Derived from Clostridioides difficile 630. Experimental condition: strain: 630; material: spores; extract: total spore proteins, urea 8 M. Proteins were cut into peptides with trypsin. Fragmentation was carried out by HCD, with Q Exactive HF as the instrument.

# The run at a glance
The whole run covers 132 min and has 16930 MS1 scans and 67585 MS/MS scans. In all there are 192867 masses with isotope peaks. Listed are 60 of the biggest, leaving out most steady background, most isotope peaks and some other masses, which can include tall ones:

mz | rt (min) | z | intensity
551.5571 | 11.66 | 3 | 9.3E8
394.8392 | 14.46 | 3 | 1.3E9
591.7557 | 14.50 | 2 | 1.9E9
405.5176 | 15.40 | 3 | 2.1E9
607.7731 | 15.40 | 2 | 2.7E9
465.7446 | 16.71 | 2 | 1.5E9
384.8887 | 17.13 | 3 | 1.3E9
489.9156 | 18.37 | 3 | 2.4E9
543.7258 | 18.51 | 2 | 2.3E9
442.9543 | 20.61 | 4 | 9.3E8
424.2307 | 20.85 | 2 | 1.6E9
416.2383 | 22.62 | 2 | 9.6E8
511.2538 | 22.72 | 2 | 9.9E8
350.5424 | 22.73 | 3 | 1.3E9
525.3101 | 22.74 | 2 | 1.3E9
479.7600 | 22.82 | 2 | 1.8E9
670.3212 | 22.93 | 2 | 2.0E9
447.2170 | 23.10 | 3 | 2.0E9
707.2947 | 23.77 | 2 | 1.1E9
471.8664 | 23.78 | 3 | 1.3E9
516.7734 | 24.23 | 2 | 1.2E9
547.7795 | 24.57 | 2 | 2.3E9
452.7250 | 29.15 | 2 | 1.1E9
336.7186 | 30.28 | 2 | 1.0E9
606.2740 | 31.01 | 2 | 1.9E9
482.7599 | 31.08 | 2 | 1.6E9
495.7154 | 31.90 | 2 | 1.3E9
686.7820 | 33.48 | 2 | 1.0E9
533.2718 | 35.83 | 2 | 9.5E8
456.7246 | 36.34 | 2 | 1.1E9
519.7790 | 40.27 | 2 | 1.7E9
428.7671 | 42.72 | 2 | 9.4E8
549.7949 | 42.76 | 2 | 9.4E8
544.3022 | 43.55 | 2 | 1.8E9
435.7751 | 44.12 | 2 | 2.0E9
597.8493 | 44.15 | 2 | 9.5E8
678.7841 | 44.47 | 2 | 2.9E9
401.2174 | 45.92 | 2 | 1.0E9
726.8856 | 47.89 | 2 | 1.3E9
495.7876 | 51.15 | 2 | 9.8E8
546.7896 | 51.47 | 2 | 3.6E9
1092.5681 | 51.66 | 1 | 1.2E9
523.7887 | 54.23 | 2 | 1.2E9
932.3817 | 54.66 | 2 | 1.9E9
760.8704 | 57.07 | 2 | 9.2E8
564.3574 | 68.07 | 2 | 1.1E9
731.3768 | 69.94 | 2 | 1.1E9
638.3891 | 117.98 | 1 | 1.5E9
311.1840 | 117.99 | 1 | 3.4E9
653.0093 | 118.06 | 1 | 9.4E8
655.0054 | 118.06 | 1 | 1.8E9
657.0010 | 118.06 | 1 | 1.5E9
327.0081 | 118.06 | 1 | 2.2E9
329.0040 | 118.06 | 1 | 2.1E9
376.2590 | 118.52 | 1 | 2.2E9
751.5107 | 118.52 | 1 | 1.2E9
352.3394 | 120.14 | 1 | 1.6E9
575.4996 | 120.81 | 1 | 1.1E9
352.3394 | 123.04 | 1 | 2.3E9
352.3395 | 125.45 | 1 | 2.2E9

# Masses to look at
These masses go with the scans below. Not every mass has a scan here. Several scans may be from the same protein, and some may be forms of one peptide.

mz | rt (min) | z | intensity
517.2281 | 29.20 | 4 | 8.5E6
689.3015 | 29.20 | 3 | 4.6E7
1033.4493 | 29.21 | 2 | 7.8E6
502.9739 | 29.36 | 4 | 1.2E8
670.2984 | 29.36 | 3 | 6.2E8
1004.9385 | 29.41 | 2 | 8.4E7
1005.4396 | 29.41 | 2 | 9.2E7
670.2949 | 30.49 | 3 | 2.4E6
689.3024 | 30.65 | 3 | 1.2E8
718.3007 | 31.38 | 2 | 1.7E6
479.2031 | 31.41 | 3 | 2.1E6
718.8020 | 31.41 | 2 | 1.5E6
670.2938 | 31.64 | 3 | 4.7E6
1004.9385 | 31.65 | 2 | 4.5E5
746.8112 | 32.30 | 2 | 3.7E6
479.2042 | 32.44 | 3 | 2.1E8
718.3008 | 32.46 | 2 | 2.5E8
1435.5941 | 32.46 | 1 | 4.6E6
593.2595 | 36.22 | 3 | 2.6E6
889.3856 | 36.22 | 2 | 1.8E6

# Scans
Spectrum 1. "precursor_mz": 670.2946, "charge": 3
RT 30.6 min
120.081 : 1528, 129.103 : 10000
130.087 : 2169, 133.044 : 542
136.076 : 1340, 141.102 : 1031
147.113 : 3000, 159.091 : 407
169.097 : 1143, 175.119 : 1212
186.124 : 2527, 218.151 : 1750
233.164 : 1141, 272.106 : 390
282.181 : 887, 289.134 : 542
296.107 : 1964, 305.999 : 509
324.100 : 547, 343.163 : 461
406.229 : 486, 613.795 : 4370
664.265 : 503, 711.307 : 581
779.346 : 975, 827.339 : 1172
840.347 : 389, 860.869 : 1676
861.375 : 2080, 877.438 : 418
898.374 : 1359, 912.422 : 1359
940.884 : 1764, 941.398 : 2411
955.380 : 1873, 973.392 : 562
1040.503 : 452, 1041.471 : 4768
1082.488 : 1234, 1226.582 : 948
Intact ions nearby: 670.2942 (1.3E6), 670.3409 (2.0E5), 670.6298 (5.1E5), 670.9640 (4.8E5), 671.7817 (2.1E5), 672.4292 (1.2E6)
What it could be:
1. KC[Carbamidomethyl]YSEDWYERGESTAK: almost certain, 99%
From: Uncharacterized protein (CD630_15810, Q186D6)
Annotation:
y_1	147.113
y_2	218.151
y_4	406.229
y_8	877.438
y_9	1040.503
y_10	1226.582
y_10^2+	613.795
y_13^2+	779.346
b_2	289.134
y_1-18	129.103
y_1-17	130.087
b_2-17	272.106
imm. C(cam)	133.044
imm. Y	136.076
imm. W	159.091

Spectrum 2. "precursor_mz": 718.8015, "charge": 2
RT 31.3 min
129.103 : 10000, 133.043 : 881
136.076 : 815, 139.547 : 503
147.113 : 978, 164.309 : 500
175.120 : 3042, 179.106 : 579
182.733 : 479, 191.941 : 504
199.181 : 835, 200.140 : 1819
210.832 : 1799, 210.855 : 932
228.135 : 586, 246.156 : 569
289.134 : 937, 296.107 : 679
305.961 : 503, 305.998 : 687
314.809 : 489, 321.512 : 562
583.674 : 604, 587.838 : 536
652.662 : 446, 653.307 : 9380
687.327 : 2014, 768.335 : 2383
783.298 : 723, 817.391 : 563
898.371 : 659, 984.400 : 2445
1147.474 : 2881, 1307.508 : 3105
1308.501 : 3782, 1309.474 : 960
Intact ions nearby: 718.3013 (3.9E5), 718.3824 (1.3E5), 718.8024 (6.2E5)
What it could be:
1. KC[Carbamidomethyl]YSEDWYER with an M+1 precursor: almost certain, 99%
From: Uncharacterized protein (CD630_15810, Q186D6)
Annotation:
y_1	175.120
y_4	653.307
y_5	768.335
y_8	1147.474
y_9	1307.508
b_2	289.134
b_6	783.298
imm. C(cam)	133.043
imm. Y	136.076
y_9 isotope	1308.501

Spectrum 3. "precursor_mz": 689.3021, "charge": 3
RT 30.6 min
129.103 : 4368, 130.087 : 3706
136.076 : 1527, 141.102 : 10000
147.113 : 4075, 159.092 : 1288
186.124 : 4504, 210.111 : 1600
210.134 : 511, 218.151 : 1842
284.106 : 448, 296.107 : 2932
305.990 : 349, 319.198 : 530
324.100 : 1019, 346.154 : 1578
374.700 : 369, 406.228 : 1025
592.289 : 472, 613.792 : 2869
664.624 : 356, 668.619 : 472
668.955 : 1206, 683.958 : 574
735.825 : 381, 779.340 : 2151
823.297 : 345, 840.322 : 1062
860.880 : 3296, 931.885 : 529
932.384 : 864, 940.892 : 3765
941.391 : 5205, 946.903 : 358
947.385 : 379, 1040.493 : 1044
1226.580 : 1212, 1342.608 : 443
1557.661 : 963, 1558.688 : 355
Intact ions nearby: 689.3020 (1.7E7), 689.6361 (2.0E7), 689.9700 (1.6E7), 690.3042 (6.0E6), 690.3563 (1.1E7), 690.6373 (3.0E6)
Compared with scan 1, this peptide measures about 57.02 Da heavier. The peaks in common include scan 1's y_1, y_2, y_4, y_9, y_10, y_10^2+ and y_13^2+. Shifted by that mass: that scan's b_2 to 346.154.
What it could be:
1. [Carbamidomethyl]-KC[Carbamidomethyl]YSEDWYERGESTAK: more likely than not, 70%
2. K[Carbamidomethyl]C[Carbamidomethyl]YSEDWYERGESTAK: less likely, 20%
The fragments leave the site open.
From: Uncharacterized protein (CD630_15810, Q186D6)
Annotation (first sequence):
y_1	147.113
y_2	218.151
y_3	319.198
y_4	406.228
y_6	592.289
y_7^2+	374.700
y_9	1040.493
y_10	1226.580
y_10^2+	613.792
y_12^2+	735.825
y_13	1557.661
y_13^2+	779.340
y_14^2+	860.880
y_15^2+	940.892
b_1	186.124
b_2	346.154
b_6	840.322
y_1-18	129.103
y_1-17	130.087
y_15-18^2+	931.885
y_15-17^2+	932.384
b_6-17	823.297
C[Carbamidomethyl]Y-28 internal	296.107
C[Carbamidomethyl]Y internal	324.100
imm. Y	136.076
imm. W	159.092
y_15^2+ isotope	941.391

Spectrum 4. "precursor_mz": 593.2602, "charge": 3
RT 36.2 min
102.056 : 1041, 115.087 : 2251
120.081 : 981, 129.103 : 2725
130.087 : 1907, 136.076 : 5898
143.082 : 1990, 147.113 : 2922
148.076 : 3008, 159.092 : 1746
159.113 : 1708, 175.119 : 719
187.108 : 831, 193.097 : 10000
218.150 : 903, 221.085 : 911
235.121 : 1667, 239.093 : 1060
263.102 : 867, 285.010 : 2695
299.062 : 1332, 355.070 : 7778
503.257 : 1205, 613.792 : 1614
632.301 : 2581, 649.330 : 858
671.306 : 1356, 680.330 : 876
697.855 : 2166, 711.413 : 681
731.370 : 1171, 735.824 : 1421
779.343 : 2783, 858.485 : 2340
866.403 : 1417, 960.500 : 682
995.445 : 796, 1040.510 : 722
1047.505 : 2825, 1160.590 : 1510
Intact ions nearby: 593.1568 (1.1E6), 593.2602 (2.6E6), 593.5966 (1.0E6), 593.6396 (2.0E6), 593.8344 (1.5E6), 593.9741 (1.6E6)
What it could be:
1. GYSEDWYERGESTAK: almost certain, 99%
From: a variant or close relative of Uncharacterized protein (CD630_15810, Q186D6)
Annotation:
y_1	147.113
y_2	218.150
y_9	1040.510
y_10^2+	613.792
y_11^2+	671.306
y_12^2+	735.824
y_13^2+	779.343
y_1-18	129.103
y_1-17	130.087
y_7-17	731.370
a_2	193.097
imm. E	102.056
imm. Y	136.076
imm. W	159.092

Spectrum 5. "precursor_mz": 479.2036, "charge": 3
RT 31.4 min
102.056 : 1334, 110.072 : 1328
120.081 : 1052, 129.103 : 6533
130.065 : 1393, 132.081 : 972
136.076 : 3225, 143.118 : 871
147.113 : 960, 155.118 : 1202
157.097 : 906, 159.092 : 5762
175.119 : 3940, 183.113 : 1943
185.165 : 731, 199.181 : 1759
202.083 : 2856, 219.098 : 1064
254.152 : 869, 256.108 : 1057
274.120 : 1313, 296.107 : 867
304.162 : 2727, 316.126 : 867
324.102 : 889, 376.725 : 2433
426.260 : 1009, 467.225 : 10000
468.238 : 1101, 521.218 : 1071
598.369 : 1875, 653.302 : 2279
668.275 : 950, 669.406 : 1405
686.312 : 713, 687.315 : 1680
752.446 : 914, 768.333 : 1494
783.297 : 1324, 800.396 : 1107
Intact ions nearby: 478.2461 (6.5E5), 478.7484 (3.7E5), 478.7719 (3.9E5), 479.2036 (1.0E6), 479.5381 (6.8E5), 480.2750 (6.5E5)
Against scan 1, this peptide measures about 573.27 Da lighter. Moved by the same mass: scan 1's y_8 to 304.162 (y_2 here), y_9 to 467.225 (y_3 here), y_10 to 653.302 (y_4 here).
What it could be:
1. KC[Carbamidomethyl]YSEDWYER: almost certain, 99%
From: Uncharacterized protein (CD630_15810, Q186D6)
Annotation:
y_1	175.119
y_2	304.162
y_3	467.225
y_4	653.302
y_5	768.333
b_5	668.275
b_6	783.297
b_4-18	521.218
C[Carbamidomethyl]Y-28 internal	296.107
C[Carbamidomethyl]Y internal	324.102
imm. E	102.056
imm. Y	136.076
imm. W	159.092

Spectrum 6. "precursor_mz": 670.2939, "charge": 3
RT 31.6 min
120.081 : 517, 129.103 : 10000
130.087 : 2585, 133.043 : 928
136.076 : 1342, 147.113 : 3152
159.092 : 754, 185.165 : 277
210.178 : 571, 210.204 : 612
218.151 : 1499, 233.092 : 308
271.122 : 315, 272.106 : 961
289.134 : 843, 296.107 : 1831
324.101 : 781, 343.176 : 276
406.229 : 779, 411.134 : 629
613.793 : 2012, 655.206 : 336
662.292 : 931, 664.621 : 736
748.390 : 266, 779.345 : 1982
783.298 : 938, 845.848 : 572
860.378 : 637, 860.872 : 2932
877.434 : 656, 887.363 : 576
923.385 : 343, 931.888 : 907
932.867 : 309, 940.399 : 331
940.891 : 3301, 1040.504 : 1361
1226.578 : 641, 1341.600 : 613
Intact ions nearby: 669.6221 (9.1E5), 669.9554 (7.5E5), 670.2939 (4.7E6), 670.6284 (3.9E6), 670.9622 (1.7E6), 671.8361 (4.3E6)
The same precursor as scan 1. Shared peaks include that scan's y_1, y_2, y_4, y_8, y_9, y_10, y_10^2+ and y_13^2+.
What it could be:
1. KC[Carbamidomethyl]YSEDWYERGESTAK: almost certain, 99%
From: Uncharacterized protein (CD630_15810, Q186D6)
Annotation:
y_1	147.113
y_2	218.151
y_4	406.229
y_7	748.390
y_8	877.434
y_9	1040.504
y_10	1226.578
y_10^2+	613.793
y_11	1341.600
y_13^2+	779.345
y_14^2+	860.872
y_15^2+	940.891
b_2	289.134
b_6	783.298
b_13^2+	845.848
b_15^2+	931.888
y_1-18	129.103
y_1-17	130.087
y_11-18^2+	662.292
b_2-18	271.122
b_2-17	272.106
b_14-18^2+	887.363
b_15-17^2+	923.385
parent-17^3+	664.621
C[Carbamidomethyl]Y-28 internal	296.107
C[Carbamidomethyl]Y internal	324.101
C[Carbamidomethyl]YS internal	411.134
imm. C(cam)	133.043
imm. Y	136.076
imm. W	159.092

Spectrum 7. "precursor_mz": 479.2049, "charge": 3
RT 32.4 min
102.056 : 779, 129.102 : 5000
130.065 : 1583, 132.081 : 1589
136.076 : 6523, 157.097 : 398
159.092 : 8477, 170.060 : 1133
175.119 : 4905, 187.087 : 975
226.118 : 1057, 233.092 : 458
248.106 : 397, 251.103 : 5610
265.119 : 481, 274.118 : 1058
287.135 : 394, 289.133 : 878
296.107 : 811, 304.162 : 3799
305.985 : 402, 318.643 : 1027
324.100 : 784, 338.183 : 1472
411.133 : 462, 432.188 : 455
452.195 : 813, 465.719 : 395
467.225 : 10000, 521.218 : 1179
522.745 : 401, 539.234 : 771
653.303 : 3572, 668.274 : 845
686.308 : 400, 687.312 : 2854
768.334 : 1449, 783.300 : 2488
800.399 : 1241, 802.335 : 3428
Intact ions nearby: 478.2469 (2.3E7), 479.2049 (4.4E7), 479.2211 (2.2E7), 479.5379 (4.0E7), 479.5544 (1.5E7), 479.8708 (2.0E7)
Same precursor as scan 5. Shared peaks include that scan's b_5, b_6, y_1, y_2, y_3, y_4 and y_5.
What it could be:
1. KC[Carbamidomethyl]YSEDWYER: almost certain, 99%
From: Uncharacterized protein (CD630_15810, Q186D6)
Annotation:
y_1	175.119
y_2	304.162
y_3	467.225
y_4	653.303
y_5	768.334
b_2	289.133
b_3	452.195
b_4	539.234
b_5	668.274
b_6	783.300
y_2-17	287.135
y_4-17^2+	318.643
b_4-18	521.218
YS-18 internal	233.092
YS internal	251.103
C[Carbamidomethyl]Y-28 internal	296.107
C[Carbamidomethyl]Y internal	324.100
C[Carbamidomethyl]YS internal	411.133
imm. E	102.056
imm. Y	136.076
imm. W	159.092

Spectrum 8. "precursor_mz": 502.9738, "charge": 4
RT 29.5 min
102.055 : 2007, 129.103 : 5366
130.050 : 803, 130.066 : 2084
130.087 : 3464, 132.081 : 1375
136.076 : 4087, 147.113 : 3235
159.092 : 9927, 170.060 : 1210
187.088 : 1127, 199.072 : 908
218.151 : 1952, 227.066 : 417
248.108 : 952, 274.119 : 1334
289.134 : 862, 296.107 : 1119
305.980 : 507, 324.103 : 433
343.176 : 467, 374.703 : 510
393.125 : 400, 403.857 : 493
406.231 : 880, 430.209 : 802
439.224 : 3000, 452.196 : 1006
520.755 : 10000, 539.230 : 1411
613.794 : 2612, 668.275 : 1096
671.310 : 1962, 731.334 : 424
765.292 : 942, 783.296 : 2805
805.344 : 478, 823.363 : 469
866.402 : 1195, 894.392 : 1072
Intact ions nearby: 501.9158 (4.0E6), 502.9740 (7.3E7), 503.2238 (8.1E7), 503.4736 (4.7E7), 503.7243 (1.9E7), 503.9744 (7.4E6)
Same neutral mass as scan 1, at another charge. Recurring here: scan 1's b_2, y_1, y_2, y_4 and y_10^2+.
What it could be:
1. KC[Carbamidomethyl]YSEDWYERGESTAK: almost certain, 99%
From: Uncharacterized protein (CD630_15810, Q186D6)
Annotation:
y_1	147.113
y_2	218.151
y_4	406.231
y_7^2+	374.703
y_8^2+	439.224
y_9^2+	520.755
y_10^2+	613.794
y_11^2+	671.310
b_2	289.134
b_3	452.196
b_4	539.230
b_5	668.275
b_6	783.296
y_1-18	129.103
y_1-17	130.087
b_6-18	765.292
C[Carbamidomethyl]Y-28 internal	296.107
C[Carbamidomethyl]Y internal	324.103
imm. E	102.055
imm. Y	136.076
imm. W	159.092

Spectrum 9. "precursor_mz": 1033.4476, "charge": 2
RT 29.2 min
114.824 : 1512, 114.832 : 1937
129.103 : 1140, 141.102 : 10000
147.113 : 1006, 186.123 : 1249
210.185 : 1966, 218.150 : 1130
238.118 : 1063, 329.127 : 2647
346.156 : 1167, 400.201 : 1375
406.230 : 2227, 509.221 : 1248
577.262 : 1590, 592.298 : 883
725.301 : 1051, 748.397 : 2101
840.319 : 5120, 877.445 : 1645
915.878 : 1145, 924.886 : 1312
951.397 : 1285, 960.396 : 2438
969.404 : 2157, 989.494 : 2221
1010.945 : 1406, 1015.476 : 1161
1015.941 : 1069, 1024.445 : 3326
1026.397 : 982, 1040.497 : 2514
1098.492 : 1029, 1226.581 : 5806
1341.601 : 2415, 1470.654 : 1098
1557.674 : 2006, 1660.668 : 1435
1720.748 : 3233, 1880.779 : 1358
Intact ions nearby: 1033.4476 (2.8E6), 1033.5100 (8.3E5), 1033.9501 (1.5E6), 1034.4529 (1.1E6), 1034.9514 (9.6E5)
Relative to scan 8, this peptide measures about 57.01 Da heavier. Recurring here: that scan's y_1, y_2 and y_4. Moved by the same mass: that scan's b_2 to 346.156, b_3 to 509.221, b_5 to 725.301, b_6 to 840.319.
What it could be:
1. [Carbamidomethyl]-KC[Carbamidomethyl]YSEDWYERGESTAK: highly likely, 85%
2. K[Carbamidomethyl]C[Carbamidomethyl]YSEDWYERGESTAK: less likely, 5%
The fragments leave the site open.
From: Uncharacterized protein (CD630_15810, Q186D6)
Annotation (first sequence):
y_1	147.113
y_2	218.150
y_4	406.230
y_6	592.298
y_7	748.397
y_8	877.445
y_9	1040.497
y_10	1226.581
y_11	1341.601
y_12	1470.654
y_13	1557.674
y_14	1720.748
y_15	1880.779
b_1	186.123
b_2	346.156
b_3	509.221
b_5	725.301
b_6	840.319
b_7	1026.397
b_12	1660.668
b_14^2+	924.886
b_15^2+	960.396
y_1-18	129.103
b_2-17	329.127
b_14-18^2+	915.878
b_15-18^2+	951.397
parent-18^2+	1024.445

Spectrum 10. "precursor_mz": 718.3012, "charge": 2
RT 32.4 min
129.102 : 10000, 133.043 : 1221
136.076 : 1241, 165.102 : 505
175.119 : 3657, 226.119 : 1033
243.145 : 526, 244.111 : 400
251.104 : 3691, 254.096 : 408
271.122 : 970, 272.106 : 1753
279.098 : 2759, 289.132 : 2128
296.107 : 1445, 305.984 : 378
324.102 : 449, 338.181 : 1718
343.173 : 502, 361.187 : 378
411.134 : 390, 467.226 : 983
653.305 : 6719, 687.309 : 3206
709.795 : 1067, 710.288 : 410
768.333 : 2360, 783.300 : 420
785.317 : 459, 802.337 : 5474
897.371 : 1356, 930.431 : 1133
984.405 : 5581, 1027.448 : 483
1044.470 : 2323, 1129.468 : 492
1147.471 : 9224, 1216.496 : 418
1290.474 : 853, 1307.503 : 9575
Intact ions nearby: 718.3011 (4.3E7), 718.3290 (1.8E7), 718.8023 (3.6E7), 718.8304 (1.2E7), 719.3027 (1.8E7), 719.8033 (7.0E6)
The same neutral mass as scan 5, at another charge. Shared peaks include scan 5's b_6, y_1, y_3, y_4 and y_5.
What it could be:
1. KC[Carbamidomethyl]YSEDWYER: almost certain, 99%
From: Uncharacterized protein (CD630_15810, Q186D6)
Annotation:
y_1	175.119
y_3	467.226
y_4	653.305
y_5	768.333
y_6	897.371
y_7	984.405
y_8	1147.471
y_9	1307.503
b_2	289.132
b_6	783.300
y_8-18	1129.468
y_9-17	1290.474
b_2-18	271.122
b_2-17	272.106
parent-17^2+	709.795
YS internal	251.104
C[Carbamidomethyl]Y-28 internal	296.107
C[Carbamidomethyl]Y internal	324.102
C[Carbamidomethyl]YS internal	411.134
imm. C(cam)	133.043
imm. Y	136.076

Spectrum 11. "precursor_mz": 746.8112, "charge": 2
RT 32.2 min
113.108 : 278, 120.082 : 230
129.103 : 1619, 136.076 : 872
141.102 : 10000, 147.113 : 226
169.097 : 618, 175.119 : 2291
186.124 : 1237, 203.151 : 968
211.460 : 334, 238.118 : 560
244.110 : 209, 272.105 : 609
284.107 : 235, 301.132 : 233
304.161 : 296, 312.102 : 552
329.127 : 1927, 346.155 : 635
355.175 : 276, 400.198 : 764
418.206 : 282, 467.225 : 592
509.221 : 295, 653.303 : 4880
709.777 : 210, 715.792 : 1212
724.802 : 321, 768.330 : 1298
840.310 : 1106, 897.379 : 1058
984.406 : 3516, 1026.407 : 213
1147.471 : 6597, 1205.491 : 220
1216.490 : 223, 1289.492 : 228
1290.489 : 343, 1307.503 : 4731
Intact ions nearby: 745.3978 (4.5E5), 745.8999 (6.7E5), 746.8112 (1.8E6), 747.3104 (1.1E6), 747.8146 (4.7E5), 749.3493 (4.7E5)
Relative to scan 7, this peptide measures about 57.01 Da heavier. Shared peaks include scan 7's y_1, y_2, y_3, y_4 and y_5. Moved by the same mass: scan 7's b_2 to 346.155, b_3 to 509.221.
What it could be:
1. [Carbamidomethyl]-KC[Carbamidomethyl]YSEDWYER: about even, 50%
2. K[Carbamidomethyl]C[Carbamidomethyl]YSEDWYER: about even, 40%
The fragments leave the site open.
From: Uncharacterized protein (CD630_15810, Q186D6)
Annotation (first sequence):
y_1	175.119
y_2	304.161
y_3	467.225
y_4	653.303
y_5	768.330
y_6	897.379
y_7	984.406
y_8	1147.471
y_9	1307.503
b_1	186.124
b_2	346.155
b_3	509.221
b_7	1026.407
y_9-18	1289.492
b_2-17	329.127
imm. Y	136.076
y_9-18 isotope	1290.489

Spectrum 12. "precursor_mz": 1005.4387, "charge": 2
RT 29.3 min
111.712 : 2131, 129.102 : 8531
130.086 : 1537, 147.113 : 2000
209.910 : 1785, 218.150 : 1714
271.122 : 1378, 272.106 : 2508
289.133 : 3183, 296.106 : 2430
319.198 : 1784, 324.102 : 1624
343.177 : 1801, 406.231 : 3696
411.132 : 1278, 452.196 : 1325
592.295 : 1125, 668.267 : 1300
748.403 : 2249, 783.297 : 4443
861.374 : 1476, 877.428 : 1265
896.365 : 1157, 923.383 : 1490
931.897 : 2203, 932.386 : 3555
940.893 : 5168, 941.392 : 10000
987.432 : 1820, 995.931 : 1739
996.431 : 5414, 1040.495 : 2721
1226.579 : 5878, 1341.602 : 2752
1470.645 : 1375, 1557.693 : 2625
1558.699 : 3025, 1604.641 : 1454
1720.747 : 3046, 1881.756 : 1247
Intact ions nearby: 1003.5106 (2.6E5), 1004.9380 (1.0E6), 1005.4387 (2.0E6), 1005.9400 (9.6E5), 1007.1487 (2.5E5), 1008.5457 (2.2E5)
What it could be:
1. KC[Carbamidomethyl]YSEDWYERGESTAK with an M+1 precursor: almost certain, 99%
From: Uncharacterized protein (CD630_15810, Q186D6)
Annotation:
y_1	147.113
y_2	218.150
y_3	319.198
y_4	406.231
y_6	592.295
y_7	748.403
y_8	877.428
y_9	1040.495
y_10	1226.579
y_11	1341.602
y_12	1470.645
y_13	1557.693
y_14	1720.747
y_15^2+	940.893
b_2	289.133
b_3	452.196
b_5	668.267
b_6	783.297
b_14^2+	896.365
b_15^2+	931.897
y_1-18	129.102
y_1-17	130.086
y_15-17^2+	932.386
b_2-18	271.122
b_2-17	272.106
b_15-17^2+	923.383
parent-18^2+	995.931
parent-17^2+	996.431
C[Carbamidomethyl]Y-28 internal	296.106
C[Carbamidomethyl]Y internal	324.102
C[Carbamidomethyl]YS internal	411.132
y_15^2+ isotope	941.392
y_13 isotope	1558.699

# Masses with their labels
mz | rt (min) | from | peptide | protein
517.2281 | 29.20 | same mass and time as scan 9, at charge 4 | [Carbamidomethyl]-KC[Carbamidomethyl]YSEDWYERGESTAK (site uncertain) | Uncharacterized protein (Q186D6)
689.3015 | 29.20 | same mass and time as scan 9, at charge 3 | [Carbamidomethyl]-KC[Carbamidomethyl]YSEDWYERGESTAK (site uncertain) | Uncharacterized protein (Q186D6)
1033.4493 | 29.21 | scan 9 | [Carbamidomethyl]-KC[Carbamidomethyl]YSEDWYERGESTAK (site uncertain) | Uncharacterized protein (Q186D6)
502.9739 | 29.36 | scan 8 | KC[Carbamidomethyl]YSEDWYERGESTAK | Uncharacterized protein (Q186D6)
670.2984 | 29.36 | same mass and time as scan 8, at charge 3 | KC[Carbamidomethyl]YSEDWYERGESTAK | Uncharacterized protein (Q186D6)
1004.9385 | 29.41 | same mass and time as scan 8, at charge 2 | KC[Carbamidomethyl]YSEDWYERGESTAK | Uncharacterized protein (Q186D6)
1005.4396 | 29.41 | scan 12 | KC[Carbamidomethyl]YSEDWYERGESTAK with an M+1 precursor | Uncharacterized protein (Q186D6)
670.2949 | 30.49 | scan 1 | KC[Carbamidomethyl]YSEDWYERGESTAK | Uncharacterized protein (Q186D6)
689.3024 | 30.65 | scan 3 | [Carbamidomethyl]-KC[Carbamidomethyl]YSEDWYERGESTAK (site uncertain) | Uncharacterized protein (Q186D6)
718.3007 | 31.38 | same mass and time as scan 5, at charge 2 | KC[Carbamidomethyl]YSEDWYER | Uncharacterized protein (Q186D6)
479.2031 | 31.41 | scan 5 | KC[Carbamidomethyl]YSEDWYER | Uncharacterized protein (Q186D6)
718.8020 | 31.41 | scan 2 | KC[Carbamidomethyl]YSEDWYER with an M+1 precursor | Uncharacterized protein (Q186D6)
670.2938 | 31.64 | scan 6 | KC[Carbamidomethyl]YSEDWYERGESTAK | Uncharacterized protein (Q186D6)
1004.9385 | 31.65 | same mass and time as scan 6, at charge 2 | KC[Carbamidomethyl]YSEDWYERGESTAK | Uncharacterized protein (Q186D6)
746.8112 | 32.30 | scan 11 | [Carbamidomethyl]-KC[Carbamidomethyl]YSEDWYER (site uncertain) | Uncharacterized protein (Q186D6)
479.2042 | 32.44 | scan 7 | KC[Carbamidomethyl]YSEDWYER | Uncharacterized protein (Q186D6)
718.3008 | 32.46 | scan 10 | KC[Carbamidomethyl]YSEDWYER | Uncharacterized protein (Q186D6)
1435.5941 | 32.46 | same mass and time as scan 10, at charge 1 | KC[Carbamidomethyl]YSEDWYER | Uncharacterized protein (Q186D6)
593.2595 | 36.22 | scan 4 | GYSEDWYERGESTAK | a variant or close relative of Uncharacterized protein (Q186D6)
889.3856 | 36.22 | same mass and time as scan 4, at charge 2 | GYSEDWYERGESTAK | a variant or close relative of Uncharacterized protein (Q186D6)

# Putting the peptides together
- Scans 1, 2, 3, 4, 5, 6, 7, 8, 9, 10, 11 and 12: 3 peptides of Uncharacterized protein (CD630_15810, Q186D6) or of its close relatives.